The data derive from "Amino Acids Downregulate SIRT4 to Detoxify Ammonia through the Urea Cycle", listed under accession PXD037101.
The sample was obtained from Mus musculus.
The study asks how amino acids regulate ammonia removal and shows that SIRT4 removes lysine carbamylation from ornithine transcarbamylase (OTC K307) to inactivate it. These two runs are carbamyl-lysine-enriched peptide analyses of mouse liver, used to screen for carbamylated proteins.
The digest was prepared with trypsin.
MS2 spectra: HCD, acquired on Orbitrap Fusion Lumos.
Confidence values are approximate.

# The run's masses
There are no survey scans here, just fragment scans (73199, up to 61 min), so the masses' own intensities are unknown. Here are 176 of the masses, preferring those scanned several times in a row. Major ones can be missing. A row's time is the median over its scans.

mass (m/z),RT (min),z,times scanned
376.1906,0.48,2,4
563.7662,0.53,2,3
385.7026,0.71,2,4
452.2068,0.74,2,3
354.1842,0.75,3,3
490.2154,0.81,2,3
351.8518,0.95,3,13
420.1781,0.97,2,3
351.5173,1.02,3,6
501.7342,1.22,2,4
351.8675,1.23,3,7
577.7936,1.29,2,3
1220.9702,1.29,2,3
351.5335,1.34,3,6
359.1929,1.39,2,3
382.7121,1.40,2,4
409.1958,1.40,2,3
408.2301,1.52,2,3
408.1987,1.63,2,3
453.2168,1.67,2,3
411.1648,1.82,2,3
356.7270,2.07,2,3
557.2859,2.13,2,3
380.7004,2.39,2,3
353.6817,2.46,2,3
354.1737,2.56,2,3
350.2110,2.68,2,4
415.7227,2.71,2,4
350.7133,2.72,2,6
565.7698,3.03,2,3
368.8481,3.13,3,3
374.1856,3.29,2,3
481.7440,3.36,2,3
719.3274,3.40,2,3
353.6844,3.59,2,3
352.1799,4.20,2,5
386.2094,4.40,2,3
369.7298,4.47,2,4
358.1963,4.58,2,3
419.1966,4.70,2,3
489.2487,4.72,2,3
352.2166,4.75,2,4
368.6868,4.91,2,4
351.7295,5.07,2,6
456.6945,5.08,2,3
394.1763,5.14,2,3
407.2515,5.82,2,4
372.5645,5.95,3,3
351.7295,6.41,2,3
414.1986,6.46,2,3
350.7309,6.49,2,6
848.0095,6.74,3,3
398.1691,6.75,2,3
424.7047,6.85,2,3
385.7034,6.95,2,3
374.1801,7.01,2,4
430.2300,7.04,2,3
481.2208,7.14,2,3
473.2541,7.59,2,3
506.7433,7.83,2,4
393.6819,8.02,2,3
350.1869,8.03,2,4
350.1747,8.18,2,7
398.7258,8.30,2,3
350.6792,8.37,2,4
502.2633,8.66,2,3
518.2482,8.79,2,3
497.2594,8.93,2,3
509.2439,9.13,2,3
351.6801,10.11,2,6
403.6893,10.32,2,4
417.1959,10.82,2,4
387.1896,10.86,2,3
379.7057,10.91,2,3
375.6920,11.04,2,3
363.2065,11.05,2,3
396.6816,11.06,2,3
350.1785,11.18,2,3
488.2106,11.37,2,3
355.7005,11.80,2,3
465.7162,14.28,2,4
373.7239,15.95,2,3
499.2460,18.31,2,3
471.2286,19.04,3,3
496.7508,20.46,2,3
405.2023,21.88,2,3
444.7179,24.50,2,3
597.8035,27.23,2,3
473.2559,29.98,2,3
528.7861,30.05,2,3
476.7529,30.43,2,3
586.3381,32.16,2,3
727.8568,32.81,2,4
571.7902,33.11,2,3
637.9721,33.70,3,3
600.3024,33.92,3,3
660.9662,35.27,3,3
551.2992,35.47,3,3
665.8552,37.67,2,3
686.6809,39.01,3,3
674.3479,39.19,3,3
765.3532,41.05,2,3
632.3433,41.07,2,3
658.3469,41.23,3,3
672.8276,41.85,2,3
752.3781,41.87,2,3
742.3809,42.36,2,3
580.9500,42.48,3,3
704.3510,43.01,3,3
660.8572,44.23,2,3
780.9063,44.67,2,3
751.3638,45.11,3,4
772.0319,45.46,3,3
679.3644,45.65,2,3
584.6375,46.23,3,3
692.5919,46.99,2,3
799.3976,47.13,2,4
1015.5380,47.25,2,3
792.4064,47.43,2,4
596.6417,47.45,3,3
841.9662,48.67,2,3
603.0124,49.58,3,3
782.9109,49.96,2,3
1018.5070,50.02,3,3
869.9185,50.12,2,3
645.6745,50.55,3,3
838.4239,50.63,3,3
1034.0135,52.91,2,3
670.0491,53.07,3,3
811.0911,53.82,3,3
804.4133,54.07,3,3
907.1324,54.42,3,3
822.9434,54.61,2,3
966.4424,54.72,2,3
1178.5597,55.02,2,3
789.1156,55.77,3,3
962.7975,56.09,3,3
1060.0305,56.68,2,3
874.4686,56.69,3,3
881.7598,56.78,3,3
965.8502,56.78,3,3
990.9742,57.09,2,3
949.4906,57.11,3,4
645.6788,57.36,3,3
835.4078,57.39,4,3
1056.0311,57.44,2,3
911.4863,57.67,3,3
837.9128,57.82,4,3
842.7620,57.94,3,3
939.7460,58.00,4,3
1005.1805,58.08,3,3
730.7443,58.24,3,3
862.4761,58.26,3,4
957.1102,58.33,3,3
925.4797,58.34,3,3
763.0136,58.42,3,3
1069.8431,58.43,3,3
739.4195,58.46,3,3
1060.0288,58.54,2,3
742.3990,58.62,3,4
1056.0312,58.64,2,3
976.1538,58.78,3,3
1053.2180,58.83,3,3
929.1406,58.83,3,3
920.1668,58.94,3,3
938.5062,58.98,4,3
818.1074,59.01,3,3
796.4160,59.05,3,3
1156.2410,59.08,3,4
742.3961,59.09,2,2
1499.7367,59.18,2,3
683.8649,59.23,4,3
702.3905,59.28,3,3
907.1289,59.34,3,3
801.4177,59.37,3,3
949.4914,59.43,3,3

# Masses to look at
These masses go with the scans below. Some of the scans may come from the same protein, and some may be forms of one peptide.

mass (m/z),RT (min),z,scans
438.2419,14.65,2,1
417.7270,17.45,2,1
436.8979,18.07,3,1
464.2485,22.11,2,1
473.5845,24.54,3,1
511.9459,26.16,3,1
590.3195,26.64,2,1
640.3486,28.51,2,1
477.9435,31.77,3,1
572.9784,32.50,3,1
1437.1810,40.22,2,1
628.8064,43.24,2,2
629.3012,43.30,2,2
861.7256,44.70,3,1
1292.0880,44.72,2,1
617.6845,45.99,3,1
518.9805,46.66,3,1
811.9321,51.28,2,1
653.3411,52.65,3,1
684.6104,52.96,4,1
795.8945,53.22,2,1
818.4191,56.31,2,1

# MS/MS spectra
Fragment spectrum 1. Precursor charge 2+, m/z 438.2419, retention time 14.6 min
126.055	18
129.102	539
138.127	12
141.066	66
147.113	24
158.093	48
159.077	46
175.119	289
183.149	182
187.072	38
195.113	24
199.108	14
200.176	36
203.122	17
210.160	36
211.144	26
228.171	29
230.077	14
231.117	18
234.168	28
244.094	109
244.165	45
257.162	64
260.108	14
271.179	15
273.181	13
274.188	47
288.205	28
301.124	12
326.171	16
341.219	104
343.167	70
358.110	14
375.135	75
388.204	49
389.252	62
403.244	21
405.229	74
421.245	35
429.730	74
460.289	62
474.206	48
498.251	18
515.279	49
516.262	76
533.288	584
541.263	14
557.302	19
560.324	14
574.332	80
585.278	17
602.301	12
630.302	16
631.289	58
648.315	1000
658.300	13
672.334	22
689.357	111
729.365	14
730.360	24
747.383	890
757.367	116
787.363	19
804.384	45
Assignments: 175.119 = y1, 274.188 = y2, 405.229 = y3, 533.288 = y4, 648.315 = y5, 747.383 = y6, 228.171 = b2, 602.301 = b5, 158.093 = y1-NH3, 257.162 = y2-NH3, 388.204 = y3-NH3, 515.279 = y4-H2O, 516.262 = y4-NH3, 630.302 = y5-H2O, 631.289 = y5-NH3, 730.360 = y6-NH3, 210.160 = b2-H2O, 211.144 = b2-NH3, 326.171 = b3-NH3, 200.176 = a2, 429.730 = prec-NH3 2+, 203.122 = int MV-CO, 231.117 = int MV, 244.094 = int DQ, 260.108 = int QM, 375.135 = int DQM, 474.206 = int VDQM
Match: KVDQMVR (confidence 99%)
Source protein: Lysosomal alpha-mannosidase (Man2b1, O09159)

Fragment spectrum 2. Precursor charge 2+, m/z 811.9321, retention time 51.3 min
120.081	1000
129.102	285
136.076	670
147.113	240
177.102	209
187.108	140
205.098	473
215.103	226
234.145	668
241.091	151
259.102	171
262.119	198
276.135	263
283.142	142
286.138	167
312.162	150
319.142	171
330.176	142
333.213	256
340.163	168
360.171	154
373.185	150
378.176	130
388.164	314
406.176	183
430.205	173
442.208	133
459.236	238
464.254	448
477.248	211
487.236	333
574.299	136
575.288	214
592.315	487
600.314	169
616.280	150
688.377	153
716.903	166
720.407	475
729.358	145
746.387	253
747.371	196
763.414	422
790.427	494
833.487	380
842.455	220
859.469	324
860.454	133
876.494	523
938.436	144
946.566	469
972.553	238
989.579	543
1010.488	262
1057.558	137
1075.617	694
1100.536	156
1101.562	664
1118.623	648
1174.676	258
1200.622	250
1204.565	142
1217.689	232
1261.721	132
Assignments: 147.113 = y1, 234.145 = y2, 333.213 = y3, 464.254 = y4, 592.315 = y5, 763.414 = y6, 876.494 = y7, 989.579 = y8, 1118.623 = y9, 1217.689 = y10, 205.098 = b2, 262.119 = b3, 319.142 = b4, 406.176 = b5, 747.371 = b8, 860.454 = b9, 129.102 = y1-H2O, 574.299 = y5-H2O, 575.288 = y5-NH3, 746.387 = y6-NH3, 859.469 = y7-NH3, 972.553 = y8-NH3, 388.164 = b5-H2O, 487.236 = b6-H2O, 616.280 = b7-H2O, 729.358 = b8-H2O, 842.455 = b9-H2O, 177.102 = a2, 378.176 = a5, 187.108 = int SV, 259.102 = int GGGS, 120.081 = immonium F
Match: FGGGSVELLK(+43.01)QMVSK (confidence 90%)
Source protein: Trifunctional enzyme subunit alpha, mitochondrial (Hadha, Q8BMS1)

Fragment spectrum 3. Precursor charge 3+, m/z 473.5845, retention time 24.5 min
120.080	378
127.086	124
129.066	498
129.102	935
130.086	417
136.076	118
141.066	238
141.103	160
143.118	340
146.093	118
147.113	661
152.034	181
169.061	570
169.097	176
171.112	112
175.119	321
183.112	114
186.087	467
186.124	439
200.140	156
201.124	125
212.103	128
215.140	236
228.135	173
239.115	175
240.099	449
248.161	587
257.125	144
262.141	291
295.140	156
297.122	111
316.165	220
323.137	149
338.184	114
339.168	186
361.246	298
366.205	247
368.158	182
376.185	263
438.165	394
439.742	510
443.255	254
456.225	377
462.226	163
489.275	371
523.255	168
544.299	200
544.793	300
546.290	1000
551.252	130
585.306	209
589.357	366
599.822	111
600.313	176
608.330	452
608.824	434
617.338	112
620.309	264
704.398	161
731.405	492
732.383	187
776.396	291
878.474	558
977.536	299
Assignments: 147.113 = y1, 262.141 = y2, 376.185 = y3, 489.275 = y4, 546.290 = y5, 731.405 = y6, 366.205 = y6 2+, 878.474 = y7, 439.742 = y7 2+, 977.536 = y8, 617.338 = y10 2+, 186.087 = b2, 129.102 = y1-H2O, 130.086 = y1-NH3, 544.299 = y9-H2O 2+, 544.793 = y9-NH3 2+, 608.330 = y10-H2O 2+, 608.824 = y10-NH3 2+, 169.061 = b2-NH3, 297.122 = b3-NH3, 523.255 = b5-H2O, 143.118 = int GL-CO, 171.112 = int GL, 200.140 = int QV-CO, 228.135 = int QV, 257.125 = int QQ, 120.080 = immonium F
Match: GQQQVFK(+57.02)GLNDK (confidence 75%); else another sequence or form (confidence 25%)
Source protein: Trifunctional enzyme subunit alpha, mitochondrial (Hadha, Q8BMS1), if the peptide is right

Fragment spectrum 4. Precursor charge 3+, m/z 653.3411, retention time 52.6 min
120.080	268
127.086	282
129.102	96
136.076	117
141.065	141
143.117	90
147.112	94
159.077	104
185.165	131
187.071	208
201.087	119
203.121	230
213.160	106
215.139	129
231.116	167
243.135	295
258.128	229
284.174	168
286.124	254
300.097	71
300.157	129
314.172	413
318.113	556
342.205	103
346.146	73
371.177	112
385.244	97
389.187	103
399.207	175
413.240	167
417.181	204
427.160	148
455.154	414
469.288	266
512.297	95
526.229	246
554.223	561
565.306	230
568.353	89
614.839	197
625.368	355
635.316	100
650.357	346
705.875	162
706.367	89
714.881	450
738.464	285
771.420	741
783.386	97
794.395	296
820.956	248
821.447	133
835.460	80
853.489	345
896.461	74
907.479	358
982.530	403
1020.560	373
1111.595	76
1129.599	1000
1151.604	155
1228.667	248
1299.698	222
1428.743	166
Assignments: 147.112 = y1, 284.174 = y2, 469.288 = y3, 568.353 = y4, 625.368 = y5, 738.464 = y6, 853.489 = y7, 982.530 = y8, 1129.599 = y9, 565.306 = y9 2+, 1228.667 = y10, 614.839 = y10 2+, 1299.698 = y11, 650.357 = y11 2+, 1428.743 = y12, 714.881 = y12 2+, 771.420 = y13 2+, 820.956 = y14 2+, 187.071 = b2, 318.113 = b3, 417.181 = b4, 129.102 = y1-H2O, 1111.595 = y9-H2O, 705.875 = y12-H2O 2+, 706.367 = y12-NH3 2+, 300.097 = b3-H2O, 159.077 = a2, 389.187 = a4, 185.165 = int VI-CO, 201.087 = int EA, 203.121 = int MV-CO, 213.160 = int VI, 215.139 = int IE-CO, 231.116 = int MV, 243.135 = int IE, 300.157 = int EAV, 314.172 = int IEA, 342.205 = int VIE, 346.146 = int DMV, 413.240 = int VIEA, 120.080 = immonium F
Match: ADMVIEAVFEDLGVK(+57.02)HK (confidence 90%)
Source protein: Trifunctional enzyme subunit alpha, mitochondrial (Hadha, Q8BMS1)

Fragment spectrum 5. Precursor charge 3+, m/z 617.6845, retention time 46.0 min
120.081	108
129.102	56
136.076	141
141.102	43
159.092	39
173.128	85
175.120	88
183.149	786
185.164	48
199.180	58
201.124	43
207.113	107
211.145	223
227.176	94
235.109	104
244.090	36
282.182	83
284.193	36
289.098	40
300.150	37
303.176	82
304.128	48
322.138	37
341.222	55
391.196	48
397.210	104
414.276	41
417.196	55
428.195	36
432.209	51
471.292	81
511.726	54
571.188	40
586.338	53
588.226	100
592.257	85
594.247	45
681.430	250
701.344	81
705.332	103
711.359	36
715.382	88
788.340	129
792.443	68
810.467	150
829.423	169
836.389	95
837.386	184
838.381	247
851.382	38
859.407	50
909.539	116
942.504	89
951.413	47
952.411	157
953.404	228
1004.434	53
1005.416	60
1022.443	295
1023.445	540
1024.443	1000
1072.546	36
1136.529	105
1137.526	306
Assignments: 471.292 = y5, 681.430 = y7, 341.222 = y7 2+, 810.467 = y8, 909.539 = y9, 586.338 = b5, 829.423 = b7, 942.504 = b8, 129.102 = y1-H2O
Match: K(+57.02)MGLVDQLVEPLGPGIK (confidence 30%); else another sequence or form (confidence 70%)
Source protein: Trifunctional enzyme subunit alpha, mitochondrial (Hadha, Q8BMS1), if the peptide is right

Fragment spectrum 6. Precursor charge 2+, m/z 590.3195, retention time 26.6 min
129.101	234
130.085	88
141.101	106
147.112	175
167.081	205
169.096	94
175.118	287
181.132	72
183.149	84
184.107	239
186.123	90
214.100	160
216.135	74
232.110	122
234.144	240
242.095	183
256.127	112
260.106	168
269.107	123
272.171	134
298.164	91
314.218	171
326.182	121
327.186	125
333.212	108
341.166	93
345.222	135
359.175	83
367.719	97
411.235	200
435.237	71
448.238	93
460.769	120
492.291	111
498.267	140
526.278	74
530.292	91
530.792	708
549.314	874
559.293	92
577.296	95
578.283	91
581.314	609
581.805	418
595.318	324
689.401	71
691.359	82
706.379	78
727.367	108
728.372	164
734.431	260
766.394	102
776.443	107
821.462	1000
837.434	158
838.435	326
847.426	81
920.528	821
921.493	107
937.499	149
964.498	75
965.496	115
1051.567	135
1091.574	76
Assignments: 175.118 = y1, 345.222 = y3, 492.291 = y4, 549.314 = y5, 734.431 = y6, 367.719 = y6 2+, 821.462 = y7, 411.235 = y7 2+, 920.528 = y8, 460.769 = y8 2+, 1051.567 = y9, 260.106 = b2, 359.175 = b3, 242.095 = b2-H2O, 341.166 = b3-H2O, 232.110 = a2, 581.314 = prec-H2O 2+, 581.805 = prec-NH3 2+
Match: QMVSK(+57.02)GFLGR (confidence 90%)
Source protein: Trifunctional enzyme subunit alpha, mitochondrial (Hadha, Q8BMS1)

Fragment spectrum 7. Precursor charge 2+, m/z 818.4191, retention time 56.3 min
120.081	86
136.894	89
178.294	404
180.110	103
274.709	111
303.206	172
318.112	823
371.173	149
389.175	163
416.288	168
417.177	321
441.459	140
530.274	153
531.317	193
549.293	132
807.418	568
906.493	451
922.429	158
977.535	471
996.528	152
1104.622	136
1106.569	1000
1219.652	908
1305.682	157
Against scan 4, the neutral mass is about 322.18 Da lighter. Shared peaks include scan 4's b3 and b4. Moved by the same mass: scan 4's y6 to 416.288 (y4 here), y7 to 531.317 (y5 here), y9 to 807.418 (y7 here), y10 to 906.493 (y8 here), y11 to 977.535 (y9 here).
Assignments: 303.206 = y3, 416.288 = y4, 531.317 = y5, 807.418 = y7, 906.493 = y8, 977.535 = y9, 1106.569 = y10, 1219.652 = y11, 318.112 = b3, 417.177 = b4, 530.274 = b5, 120.081 = immonium F
Match: ADMVIEAVFEDLGVK (confidence 99%)
Source protein: Trifunctional enzyme subunit alpha, mitochondrial (Hadha, Q8BMS1)

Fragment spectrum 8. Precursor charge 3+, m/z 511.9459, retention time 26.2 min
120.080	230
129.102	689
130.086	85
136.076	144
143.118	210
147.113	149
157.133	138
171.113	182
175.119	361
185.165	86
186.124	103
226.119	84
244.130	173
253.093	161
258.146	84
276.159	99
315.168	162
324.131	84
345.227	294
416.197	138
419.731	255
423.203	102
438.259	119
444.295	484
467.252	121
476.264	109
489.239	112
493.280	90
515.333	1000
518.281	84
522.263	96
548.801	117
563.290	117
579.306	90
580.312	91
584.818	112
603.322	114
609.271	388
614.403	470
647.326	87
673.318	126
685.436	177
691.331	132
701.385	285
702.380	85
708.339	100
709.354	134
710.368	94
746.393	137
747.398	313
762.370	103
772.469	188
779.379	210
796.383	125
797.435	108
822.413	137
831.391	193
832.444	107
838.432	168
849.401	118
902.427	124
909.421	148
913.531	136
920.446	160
Assignments: 175.119 = y1, 345.227 = y3, 444.295 = y4, 515.333 = y5, 614.403 = y6, 685.436 = y7, 772.469 = y8, 489.239 = b4, 691.331 = b6, 762.370 = b7, 849.401 = b8, 920.446 = b9, 673.318 = b6-H2O, 831.391 = b8-H2O, 416.197 = b8-H2O 2+, 902.427 = b9-H2O, 258.146 = int SAV
Match: TSK(+57.02)DTTASAVAVGLR (confidence 70%); else another sequence or form (confidence 30%)
Source protein: Trifunctional enzyme subunit alpha, mitochondrial (Hadha, Q8BMS1), if the peptide is right

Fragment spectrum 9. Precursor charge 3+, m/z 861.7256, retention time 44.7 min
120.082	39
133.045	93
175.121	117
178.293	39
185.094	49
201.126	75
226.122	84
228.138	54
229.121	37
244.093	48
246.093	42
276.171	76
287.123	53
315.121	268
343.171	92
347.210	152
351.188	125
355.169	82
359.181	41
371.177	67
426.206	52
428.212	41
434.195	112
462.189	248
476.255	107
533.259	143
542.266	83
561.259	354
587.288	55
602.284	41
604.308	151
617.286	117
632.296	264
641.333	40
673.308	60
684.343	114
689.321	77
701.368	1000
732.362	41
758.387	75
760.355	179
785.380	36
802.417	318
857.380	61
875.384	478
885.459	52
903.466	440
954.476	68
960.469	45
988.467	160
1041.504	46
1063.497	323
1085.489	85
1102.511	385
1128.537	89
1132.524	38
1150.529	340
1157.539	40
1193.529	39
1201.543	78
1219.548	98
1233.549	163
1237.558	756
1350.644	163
Assignments: 175.121 = y1, 276.171 = y2, 347.210 = y3, 476.255 = y4, 604.308 = y5, 701.368 = y6, 351.188 = y6 2+, 802.417 = y7, 903.466 = y8, 1063.497 = y9, 1150.529 = y10, 1237.558 = y11, 1350.644 = y12, 315.121 = b3, 462.189 = b4, 561.259 = b5, 632.296 = b6, 689.321 = b7, 760.355 = b8, 875.384 = b9, 988.467 = b10, 1102.511 = b11, 1233.549 = b12, 587.288 = y5-NH3, 684.343 = y6-NH3, 785.380 = y7-NH3, 885.459 = y8-H2O, 1132.524 = y10-H2O, 1219.548 = y11-H2O, 857.380 = b9-H2O, 1085.489 = b11-NH3, 287.123 = a3, 434.195 = a4, 533.259 = a5, 732.362 = a8, 960.469 = a10, 201.126 = int LS, 226.122 = int PQ, 228.138 = int IN, 229.121 = int DI, 246.093 = int NM, 355.169 = int PQE, 359.181 = int INM, 426.206 = int PQEA, 120.082 = immonium F, 133.045 = immonium C(cam)
Match: PGC(+57.02)FVAGADINMLSSC(+57.02)TTPQEATR (confidence 99%)
Source protein: Trifunctional enzyme subunit alpha, mitochondrial (Hadha, Q8BMS1)

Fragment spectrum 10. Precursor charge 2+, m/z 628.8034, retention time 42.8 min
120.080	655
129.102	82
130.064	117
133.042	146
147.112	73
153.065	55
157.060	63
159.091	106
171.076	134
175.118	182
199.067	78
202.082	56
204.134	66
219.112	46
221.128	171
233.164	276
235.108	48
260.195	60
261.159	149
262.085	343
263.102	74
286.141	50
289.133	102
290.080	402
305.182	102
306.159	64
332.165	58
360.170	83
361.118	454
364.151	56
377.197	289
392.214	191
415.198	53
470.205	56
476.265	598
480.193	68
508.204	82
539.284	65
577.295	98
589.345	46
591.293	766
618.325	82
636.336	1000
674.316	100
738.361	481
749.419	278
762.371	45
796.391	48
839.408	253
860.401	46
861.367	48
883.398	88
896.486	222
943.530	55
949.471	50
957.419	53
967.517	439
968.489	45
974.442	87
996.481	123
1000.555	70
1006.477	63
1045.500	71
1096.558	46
Assignments: 147.112 = y1, 204.134 = y2, 305.182 = y3, 392.214 = y4, 539.284 = y5, 636.336 = y6, 749.419 = y7, 896.486 = y8, 967.517 = y9, 1096.558 = y10, 290.080 = b2, 361.118 = b3, 129.102 = y1-H2O, 618.325 = y6-H2O, 133.042 = a1, 262.085 = a2, 219.112 = int AF, 233.164 = int FL-CO, 235.108 = int FS, 261.159 = int FL, 120.080 = immonium F
Match: C(+57.02)EAFLPFSTGK (confidence 99%)
Source protein: Cytochrome P450 2B9 (Cyp2b9, P12790)

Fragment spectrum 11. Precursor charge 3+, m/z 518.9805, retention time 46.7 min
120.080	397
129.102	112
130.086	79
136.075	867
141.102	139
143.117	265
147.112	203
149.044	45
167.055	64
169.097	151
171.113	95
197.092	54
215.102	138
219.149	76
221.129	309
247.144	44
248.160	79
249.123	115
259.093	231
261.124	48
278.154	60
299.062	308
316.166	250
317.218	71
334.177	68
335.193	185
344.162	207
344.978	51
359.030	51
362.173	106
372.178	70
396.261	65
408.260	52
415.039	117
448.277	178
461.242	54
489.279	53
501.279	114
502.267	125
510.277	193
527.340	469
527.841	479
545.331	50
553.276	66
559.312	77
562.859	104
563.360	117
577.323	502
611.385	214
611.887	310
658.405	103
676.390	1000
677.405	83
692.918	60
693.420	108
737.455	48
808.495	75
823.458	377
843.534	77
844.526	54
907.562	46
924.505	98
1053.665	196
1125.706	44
Assignments: 147.112 = y1, 317.218 = y3, 545.331 = y5, 658.405 = y6, 843.534 = y7, 1053.665 = y9, 527.340 = y9 2+, 562.859 = y10 2+, 611.385 = y11 2+, 692.918 = y12 2+, 171.113 = b2, 334.177 = b3, 502.267 = b5, 129.102 = y1-H2O, 130.086 = y1-NH3, 316.166 = b3-H2O, 143.117 = a2, 396.261 = int PLK(+57.02), 737.455 = int PLK(+57.02)IID, 136.075 = immonium Y, 527.841 = y9 2+ isotope, 563.360 = y10 2+ isotope, 611.887 = y11 2+ isotope
Match: GLYPAPLK(+57.02)IIDAVK (confidence 90%)
Source protein: Trifunctional enzyme subunit alpha, mitochondrial (Hadha, Q8BMS1)

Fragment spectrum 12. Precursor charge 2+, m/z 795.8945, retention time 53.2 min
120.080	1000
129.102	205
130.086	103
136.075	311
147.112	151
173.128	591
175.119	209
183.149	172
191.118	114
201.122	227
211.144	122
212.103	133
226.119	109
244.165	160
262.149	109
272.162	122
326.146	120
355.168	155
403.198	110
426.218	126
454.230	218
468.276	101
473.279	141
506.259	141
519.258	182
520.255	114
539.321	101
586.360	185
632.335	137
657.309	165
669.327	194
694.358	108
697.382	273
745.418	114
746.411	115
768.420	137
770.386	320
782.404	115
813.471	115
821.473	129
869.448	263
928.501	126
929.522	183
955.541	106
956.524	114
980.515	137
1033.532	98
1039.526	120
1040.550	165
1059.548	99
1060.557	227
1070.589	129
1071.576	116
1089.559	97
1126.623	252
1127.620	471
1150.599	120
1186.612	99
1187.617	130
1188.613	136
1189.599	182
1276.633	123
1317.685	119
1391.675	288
Assignments: 175.119 = y1, 473.279 = y4, 586.360 = y5, 929.522 = y8, 1060.557 = y9, 1189.599 = y10, 1276.633 = y11, 201.122 = b2, 173.128 = a2
Match: SLNSEMDN(+0.98)ILANLR (confidence 90%)
Source protein: Trifunctional enzyme subunit alpha, mitochondrial (Hadha, Q8BMS1)

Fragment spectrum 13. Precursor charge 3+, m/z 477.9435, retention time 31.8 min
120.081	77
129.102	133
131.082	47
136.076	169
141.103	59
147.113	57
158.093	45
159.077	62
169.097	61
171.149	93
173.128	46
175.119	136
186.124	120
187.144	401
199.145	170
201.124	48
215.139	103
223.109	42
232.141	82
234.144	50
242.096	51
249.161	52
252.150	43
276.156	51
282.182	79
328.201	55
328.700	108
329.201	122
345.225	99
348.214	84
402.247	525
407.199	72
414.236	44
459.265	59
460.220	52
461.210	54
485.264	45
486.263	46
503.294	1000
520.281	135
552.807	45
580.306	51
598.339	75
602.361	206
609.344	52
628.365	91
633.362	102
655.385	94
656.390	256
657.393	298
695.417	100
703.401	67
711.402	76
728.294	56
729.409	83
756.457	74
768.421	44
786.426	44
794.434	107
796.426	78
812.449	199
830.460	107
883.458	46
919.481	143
Assignments: 175.119 = y1, 232.141 = y2, 345.225 = y3, 402.247 = y4, 503.294 = y5, 252.150 = y5 2+, 602.361 = y6, 703.401 = y7, 919.481 = y9, 552.807 = y10 2+, 609.344 = y11 2+, 215.139 = b2, 628.365 = b5, 729.409 = b6, 830.460 = b7, 158.093 = y1-NH3, 328.201 = y3-NH3, 486.263 = y5-NH3, 711.402 = b6-H2O, 812.449 = b7-H2O, 187.144 = a2, 131.082 = int TG-CO, 159.077 = int TG, 173.128 = int TV-CO, 201.124 = int TV, 414.236 = int LK(+57.02)D
Match: TLLK(+57.02)DTTVTGLGR (confidence 90%)
Source protein: Trifunctional enzyme subunit alpha, mitochondrial (Hadha, Q8BMS1)

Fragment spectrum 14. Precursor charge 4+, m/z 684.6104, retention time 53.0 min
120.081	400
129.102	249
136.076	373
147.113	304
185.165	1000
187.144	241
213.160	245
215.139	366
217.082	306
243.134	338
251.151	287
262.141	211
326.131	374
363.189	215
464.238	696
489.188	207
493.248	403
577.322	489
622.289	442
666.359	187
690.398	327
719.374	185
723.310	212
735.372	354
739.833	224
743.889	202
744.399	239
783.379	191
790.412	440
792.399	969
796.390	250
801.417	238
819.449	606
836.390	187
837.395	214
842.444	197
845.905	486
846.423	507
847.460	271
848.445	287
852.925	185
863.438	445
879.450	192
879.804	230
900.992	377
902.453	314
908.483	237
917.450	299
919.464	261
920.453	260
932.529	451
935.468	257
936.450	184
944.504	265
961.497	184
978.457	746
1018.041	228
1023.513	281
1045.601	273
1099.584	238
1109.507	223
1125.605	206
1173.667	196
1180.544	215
Assignments: 147.113 = y1, 262.141 = y2, 363.189 = y3, 464.238 = y4, 577.322 = y5, 690.398 = y6, 819.449 = y7, 932.529 = y8, 1045.601 = y9, 1173.667 = y10, 900.992 = y15 2+, 944.504 = y16 2+, 1018.041 = y17 2+, 1099.584 = y18 2+, 879.450 = y22 3+, 213.160 = b2, 845.905 = b14 2+, 902.453 = b15 2+, 1023.513 = b17 2+, 129.102 = y1-H2O, 917.450 = b8-H2O, 837.395 = b14-NH3 2+, 185.165 = a2, 187.144 = int IT-CO, 215.139 = int IT, 217.082 = int TD, 243.134 = int LE, 326.131 = int GMH, 489.188 = int GMHY, 120.081 = immonium F, 136.076 = immonium Y
Match: VIGMHYFSPVDK(+57.02)MQLLEIITTDK (confidence 70%); else another sequence or form (confidence 30%)
Source protein: Trifunctional enzyme subunit alpha, mitochondrial (Hadha, Q8BMS1), if the peptide is right

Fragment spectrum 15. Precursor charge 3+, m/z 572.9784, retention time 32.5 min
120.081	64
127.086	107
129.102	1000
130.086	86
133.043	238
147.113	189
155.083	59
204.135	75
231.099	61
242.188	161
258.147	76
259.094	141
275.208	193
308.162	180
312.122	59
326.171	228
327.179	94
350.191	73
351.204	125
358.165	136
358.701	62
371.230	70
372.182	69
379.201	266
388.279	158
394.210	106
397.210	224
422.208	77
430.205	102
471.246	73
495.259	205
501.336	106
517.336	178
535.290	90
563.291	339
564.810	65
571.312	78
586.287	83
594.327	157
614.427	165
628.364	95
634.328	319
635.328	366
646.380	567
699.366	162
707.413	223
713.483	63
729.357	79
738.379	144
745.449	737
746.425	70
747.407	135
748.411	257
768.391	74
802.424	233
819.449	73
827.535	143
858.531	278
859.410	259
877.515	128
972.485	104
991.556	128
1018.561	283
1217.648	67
Assignments: 147.113 = y1, 275.208 = y2, 517.336 = y4, 646.380 = y5, 745.449 = y6, 858.531 = y7, 1018.561 = y8, 1217.648 = y10, 738.379 = y12 2+, 802.424 = y13 2+, 242.188 = b2, 371.230 = b3, 571.312 = b5, 699.366 = b6, 350.191 = b6 2+, 859.410 = b7, 430.205 = b7 2+, 972.485 = b8, 129.102 = y1-H2O, 130.086 = y1-NH3, 628.364 = y5-H2O, 564.810 = y9-H2O 2+, 358.165 = int VEE, 471.246 = int LVEE, 133.043 = immonium C(cam)
Match: IKEEAQC(+57.02)LVEELKK (confidence 99%)
Source protein: Cytochrome P450 2B9 (Cyp2b9, P12790) (or a close relative)

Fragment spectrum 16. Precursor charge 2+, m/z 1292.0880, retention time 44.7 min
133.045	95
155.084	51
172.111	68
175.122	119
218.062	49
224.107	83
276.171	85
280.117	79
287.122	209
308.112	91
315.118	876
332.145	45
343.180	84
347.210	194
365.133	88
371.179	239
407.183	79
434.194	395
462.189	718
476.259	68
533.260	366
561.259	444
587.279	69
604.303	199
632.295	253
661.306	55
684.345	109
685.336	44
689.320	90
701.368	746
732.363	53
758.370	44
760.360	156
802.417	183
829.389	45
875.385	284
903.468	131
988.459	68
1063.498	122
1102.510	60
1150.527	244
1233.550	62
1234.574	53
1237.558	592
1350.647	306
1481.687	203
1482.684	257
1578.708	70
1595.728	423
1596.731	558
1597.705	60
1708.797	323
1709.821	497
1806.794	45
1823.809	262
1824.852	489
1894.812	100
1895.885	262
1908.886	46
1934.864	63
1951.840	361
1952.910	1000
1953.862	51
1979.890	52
Same neutral mass as scan 9, in a different charge state and at about the same time. Shared peaks include that scan's y5, y6, y7, y8, y9, y10, y11 and y12.
Assignments: 175.122 = y1, 276.171 = y2, 347.210 = y3, 476.259 = y4, 604.303 = y5, 701.368 = y6, 802.417 = y7, 903.468 = y8, 1063.498 = y9, 1150.527 = y10, 1237.558 = y11, 1350.647 = y12, 1481.687 = y13, 1595.728 = y14, 1708.797 = y15, 1823.809 = y16, 155.084 = b2, 315.118 = b3, 462.189 = b4, 561.259 = b5, 632.295 = b6, 689.320 = b7, 760.360 = b8, 875.385 = b9, 988.459 = b10, 1102.510 = b11, 1233.550 = b12, 1979.890 = b19, 587.279 = y5-NH3, 684.345 = y6-NH3, 1578.708 = y14-NH3, 1806.794 = y16-NH3, 1934.864 = y18-NH3, 1234.574 = y23-H2O 2+, 287.122 = a3, 434.194 = a4, 533.260 = a5, 732.363 = a8, 218.062 = int GC(+57.02), 280.117 = int C(+57.02)F-CO, 308.112 = int C(+57.02)F, 365.133 = int GC(+57.02)F, 407.183 = int C(+57.02)FV, 133.045 = immonium C(cam), 1482.684 = y13 isotope, 1596.731 = y14 isotope
Match: PGC(+57.02)FVAGADINMLSSC(+57.02)TTPQEATR (confidence 99%)
Source protein: Trifunctional enzyme subunit alpha, mitochondrial (Hadha, Q8BMS1)

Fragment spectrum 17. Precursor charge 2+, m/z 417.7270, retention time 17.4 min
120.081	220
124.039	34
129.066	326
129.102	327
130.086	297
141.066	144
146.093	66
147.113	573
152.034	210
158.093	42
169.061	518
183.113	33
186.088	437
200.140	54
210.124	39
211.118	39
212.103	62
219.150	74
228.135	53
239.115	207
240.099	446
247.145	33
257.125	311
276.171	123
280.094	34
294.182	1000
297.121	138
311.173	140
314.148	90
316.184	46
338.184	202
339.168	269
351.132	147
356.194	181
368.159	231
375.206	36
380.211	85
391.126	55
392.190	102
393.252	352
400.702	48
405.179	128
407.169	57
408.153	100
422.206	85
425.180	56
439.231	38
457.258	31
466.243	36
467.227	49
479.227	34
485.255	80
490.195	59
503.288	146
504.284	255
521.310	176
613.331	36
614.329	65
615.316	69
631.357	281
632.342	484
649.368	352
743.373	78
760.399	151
Assignments: 147.113 = y1, 294.182 = y2, 393.252 = y3, 521.310 = y4, 649.368 = y5, 186.088 = b2, 314.148 = b3, 129.102 = y1-H2O, 130.086 = y1-NH3, 276.171 = y2-H2O, 504.284 = y4-NH3, 632.342 = y5-NH3, 760.399 = y6-NH3, 169.061 = b2-NH3, 297.121 = b3-NH3, 425.180 = b4-NH3, 158.093 = a2, 200.140 = int QV-CO, 219.150 = int VF-CO, 228.135 = int QV, 247.145 = int VF, 257.125 = int QQ, 356.194 = int QQV, 375.206 = int QVF, 120.081 = immonium F
Match: GQQQVFK (confidence 99%)
Source protein: Trifunctional enzyme subunit alpha, mitochondrial (Hadha, Q8BMS1)

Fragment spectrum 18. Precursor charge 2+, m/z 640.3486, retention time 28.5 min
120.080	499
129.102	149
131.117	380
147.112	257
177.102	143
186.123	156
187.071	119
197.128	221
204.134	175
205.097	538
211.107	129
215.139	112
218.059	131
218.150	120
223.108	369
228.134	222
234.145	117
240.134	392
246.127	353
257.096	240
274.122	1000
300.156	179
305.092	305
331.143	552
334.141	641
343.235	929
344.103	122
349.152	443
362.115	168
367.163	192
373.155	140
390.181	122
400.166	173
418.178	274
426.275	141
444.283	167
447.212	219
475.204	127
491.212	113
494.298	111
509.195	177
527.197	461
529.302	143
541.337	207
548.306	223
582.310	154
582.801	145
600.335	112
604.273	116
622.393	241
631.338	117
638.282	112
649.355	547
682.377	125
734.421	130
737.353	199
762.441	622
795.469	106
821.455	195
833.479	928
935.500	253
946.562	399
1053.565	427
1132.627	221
Assignments: 147.112 = y1, 234.145 = y2, 548.306 = y4, 649.355 = y5, 762.441 = y6, 833.479 = y7, 946.562 = y8, 1132.627 = y10, 205.097 = b2, 334.141 = b3, 631.338 = b6, 129.102 = y1-H2O, 529.302 = y9-H2O 2+, 177.102 = a2, 300.156 = int GEL, 120.080 = immonium F
Match: FGELALTK(+57.02)ESK (confidence 70%); else another sequence or form (confidence 30%)
Source protein: Trifunctional enzyme subunit alpha, mitochondrial (Hadha, Q8BMS1), if the peptide is right

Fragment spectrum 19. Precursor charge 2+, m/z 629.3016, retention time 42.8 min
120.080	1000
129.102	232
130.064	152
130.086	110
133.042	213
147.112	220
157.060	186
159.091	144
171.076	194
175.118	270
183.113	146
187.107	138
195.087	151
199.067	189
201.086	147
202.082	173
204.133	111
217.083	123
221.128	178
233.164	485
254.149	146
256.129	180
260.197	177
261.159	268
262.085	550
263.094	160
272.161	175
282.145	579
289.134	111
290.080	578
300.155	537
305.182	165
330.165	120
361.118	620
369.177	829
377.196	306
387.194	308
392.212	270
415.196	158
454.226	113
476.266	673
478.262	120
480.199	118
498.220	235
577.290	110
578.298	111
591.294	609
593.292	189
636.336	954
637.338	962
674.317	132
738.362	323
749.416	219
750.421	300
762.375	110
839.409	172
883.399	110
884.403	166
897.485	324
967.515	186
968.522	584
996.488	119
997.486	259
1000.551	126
Assignments: 147.112 = y1, 204.133 = y2, 305.182 = y3, 392.212 = y4, 636.336 = y6, 749.416 = y7, 967.515 = y9, 290.080 = b2, 361.118 = b3, 129.102 = y1-H2O, 130.086 = y1-NH3, 187.107 = y2-NH3, 133.042 = a1, 262.085 = a2, 120.080 = immonium F, 637.338 = y6 isotope, 750.421 = y7 isotope, 968.522 = y9 isotope
Match: C(+57.02)EAFLPFSTGK picked at isotope +1 (confidence 99%)
Source protein: Cytochrome P450 2B9 (Cyp2b9, P12790)

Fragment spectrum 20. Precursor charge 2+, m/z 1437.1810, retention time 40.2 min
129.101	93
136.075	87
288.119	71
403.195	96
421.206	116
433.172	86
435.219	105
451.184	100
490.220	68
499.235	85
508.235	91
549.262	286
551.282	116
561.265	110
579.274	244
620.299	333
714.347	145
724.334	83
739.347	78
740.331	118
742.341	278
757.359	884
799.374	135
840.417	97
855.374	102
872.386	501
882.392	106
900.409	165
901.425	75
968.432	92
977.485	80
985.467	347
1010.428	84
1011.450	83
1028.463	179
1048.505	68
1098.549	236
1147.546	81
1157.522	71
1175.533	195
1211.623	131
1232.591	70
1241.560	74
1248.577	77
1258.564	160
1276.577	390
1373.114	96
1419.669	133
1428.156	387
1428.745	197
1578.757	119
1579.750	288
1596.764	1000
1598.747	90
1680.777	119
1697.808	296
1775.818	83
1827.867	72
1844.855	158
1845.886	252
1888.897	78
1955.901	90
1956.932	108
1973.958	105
Assignments: 435.219 = y4, 549.262 = y5, 620.299 = y6, 757.359 = y7, 872.386 = y8, 985.467 = y9, 1098.549 = y10, 1211.623 = y11, 1596.764 = y14, 1697.808 = y15, 1147.546 = y20 2+, 421.206 = b3, 508.235 = b4, 579.274 = b5, 742.341 = b6, 900.409 = b8, 1028.463 = b9, 1175.533 = b10, 1276.577 = b11, 129.101 = y1-H2O, 739.347 = y7-H2O, 740.331 = y7-NH3, 968.432 = y9-NH3, 1578.757 = y14-H2O, 1579.750 = y14-NH3, 1680.777 = y15-NH3, 840.417 = y15-H2O 2+, 1827.867 = y16-NH3, 1955.901 = y17-NH3, 403.195 = b3-H2O, 490.220 = b4-H2O, 561.265 = b5-H2O, 724.334 = b6-H2O, 882.392 = b8-H2O, 1011.450 = b9-NH3, 1157.522 = b10-H2O, 1258.564 = b11-H2O, 551.282 = a5, 714.347 = a6, 1428.156 = prec-NH3 2+, 288.119 = int ESA, 451.184 = int YESA, 499.235 = int PC(+57.02)QL, 136.075 = immonium Y
Match: KYESAYGTQFTPC(+57.02)QLLLDHANNSSK picked at isotope +1 (confidence 99%)
Source protein: Trifunctional enzyme subunit alpha, mitochondrial (Hadha, Q8BMS1)

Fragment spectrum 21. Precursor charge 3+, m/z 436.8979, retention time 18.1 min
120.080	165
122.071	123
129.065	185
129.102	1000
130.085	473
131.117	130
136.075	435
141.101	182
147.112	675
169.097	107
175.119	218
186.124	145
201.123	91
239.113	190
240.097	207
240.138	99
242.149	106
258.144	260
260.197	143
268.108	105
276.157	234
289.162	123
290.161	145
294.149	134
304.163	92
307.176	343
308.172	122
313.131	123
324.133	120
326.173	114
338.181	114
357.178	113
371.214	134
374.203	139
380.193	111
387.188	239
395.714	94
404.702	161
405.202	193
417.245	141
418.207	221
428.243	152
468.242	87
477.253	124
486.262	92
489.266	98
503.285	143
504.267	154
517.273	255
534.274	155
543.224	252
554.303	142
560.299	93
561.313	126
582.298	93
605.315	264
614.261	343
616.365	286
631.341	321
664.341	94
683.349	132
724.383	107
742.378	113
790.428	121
Assignments: 147.112 = y1, 276.157 = y2, 405.202 = y3, 504.267 = y4, 605.315 = y5, 790.428 = y6, 395.714 = y6 2+, 477.253 = y7 2+, 517.273 = b8 2+, 129.102 = y1-H2O, 130.085 = y1-NH3, 258.144 = y2-H2O, 387.188 = y3-H2O, 486.262 = y4-H2O, 468.242 = y7-H2O 2+, 582.298 = y9-NH3 2+, 239.113 = b2-H2O, 240.097 = b2-NH3, 338.181 = b3-H2O, 136.075 = immonium Y
Match: QQVYK(+57.02)TVEEK (confidence 90%)
Source protein: Trifunctional enzyme subunit alpha, mitochondrial (Hadha, Q8BMS1)

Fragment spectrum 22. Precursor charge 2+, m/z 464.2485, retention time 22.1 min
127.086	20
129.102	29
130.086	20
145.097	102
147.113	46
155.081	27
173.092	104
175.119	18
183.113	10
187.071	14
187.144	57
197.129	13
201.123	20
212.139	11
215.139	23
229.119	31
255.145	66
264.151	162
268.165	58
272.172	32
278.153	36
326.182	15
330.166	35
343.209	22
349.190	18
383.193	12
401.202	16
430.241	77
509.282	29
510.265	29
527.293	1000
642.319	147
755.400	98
Assignments: 175.119 = y1, 272.172 = y2, 343.209 = y3, 430.241 = y4, 527.293 = y5, 264.151 = y5 2+, 642.319 = y6, 755.400 = y7, 173.092 = b2, 401.202 = b4, 255.145 = y2-NH3, 326.182 = y3-NH3, 509.282 = y5-H2O, 510.265 = y5-NH3, 155.081 = b2-H2O, 268.165 = b3-H2O, 383.193 = b4-H2O, 145.097 = a2, 187.144 = int TL-CO, 197.129 = int TL-H2O, 201.123 = int LD-CO, 215.139 = int TL, 229.119 = int LD, 330.166 = int TLD
Match: ATLDPSAPR (confidence 99%)
Source protein: Cytochrome P450 2B9 (Cyp2b9, P12790) (or a close relative)

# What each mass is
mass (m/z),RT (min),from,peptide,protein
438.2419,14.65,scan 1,KVDQMVR,Man2b1
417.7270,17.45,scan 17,GQQQVFK,Hadha
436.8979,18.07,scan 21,QQVYK(+57.02)TVEEK,Hadha
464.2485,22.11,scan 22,ATLDPSAPR,Cyp2b9 (or a close relative)
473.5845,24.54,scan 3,GQQQVFK(+57.02)GLNDK (uncertain),"Hadha, if the peptide is right"
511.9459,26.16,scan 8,TSK(+57.02)DTTASAVAVGLR (uncertain),"Hadha, if the peptide is right"
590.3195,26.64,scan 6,QMVSK(+57.02)GFLGR,Hadha
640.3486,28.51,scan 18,FGELALTK(+57.02)ESK (uncertain),"Hadha, if the peptide is right"
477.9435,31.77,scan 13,TLLK(+57.02)DTTVTGLGR,Hadha
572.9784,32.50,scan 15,IKEEAQC(+57.02)LVEELKK,Cyp2b9 (or a close relative)
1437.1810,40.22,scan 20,KYESAYGTQFTPC(+57.02)QLLLDHANNSSK picked at isotope +1,Hadha
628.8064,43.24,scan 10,C(+57.02)EAFLPFSTGK,Cyp2b9
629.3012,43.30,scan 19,C(+57.02)EAFLPFSTGK picked at isotope +1,Cyp2b9
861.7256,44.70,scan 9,PGC(+57.02)FVAGADINMLSSC(+57.02)TTPQEATR,Hadha
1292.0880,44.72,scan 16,PGC(+57.02)FVAGADINMLSSC(+57.02)TTPQEATR,Hadha
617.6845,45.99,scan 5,K(+57.02)MGLVDQLVEPLGPGIK (only a guess),"Hadha, if the peptide is right"
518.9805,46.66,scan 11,GLYPAPLK(+57.02)IIDAVK,Hadha
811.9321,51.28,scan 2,FGGGSVELLK(+43.01)QMVSK,Hadha
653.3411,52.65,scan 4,ADMVIEAVFEDLGVK(+57.02)HK,Hadha
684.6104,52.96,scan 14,VIGMHYFSPVDK(+57.02)MQLLEIITTDK (uncertain),"Hadha, if the peptide is right"
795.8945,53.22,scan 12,SLNSEMDN(+0.98)ILANLR,Hadha
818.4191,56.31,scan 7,ADMVIEAVFEDLGVK,Hadha

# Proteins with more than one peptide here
- Scans 2, 4, 6, 7, 9, 11, 12, 13, 16, 17, 20 and 21: 11 peptides of Trifunctional enzyme subunit alpha, mitochondrial (Hadha, Q8BMS1). These scans cover residues 95-118, 280-289, 296-309, 387-406, 441-457, 611-630, 647-660 and 735-759 of its 763 residues. Scans 3, 5, 8, 14 and 18 may belong here too.
- Scans 10, 15, 19 and 22: 3 peptides of Cytochrome P450 2B9 (Cyp2b9, P12790). These scans cover residues 146-159, 254-262 and 423-433 of its 491 residues. 2 of the peptides could also come from a close relative.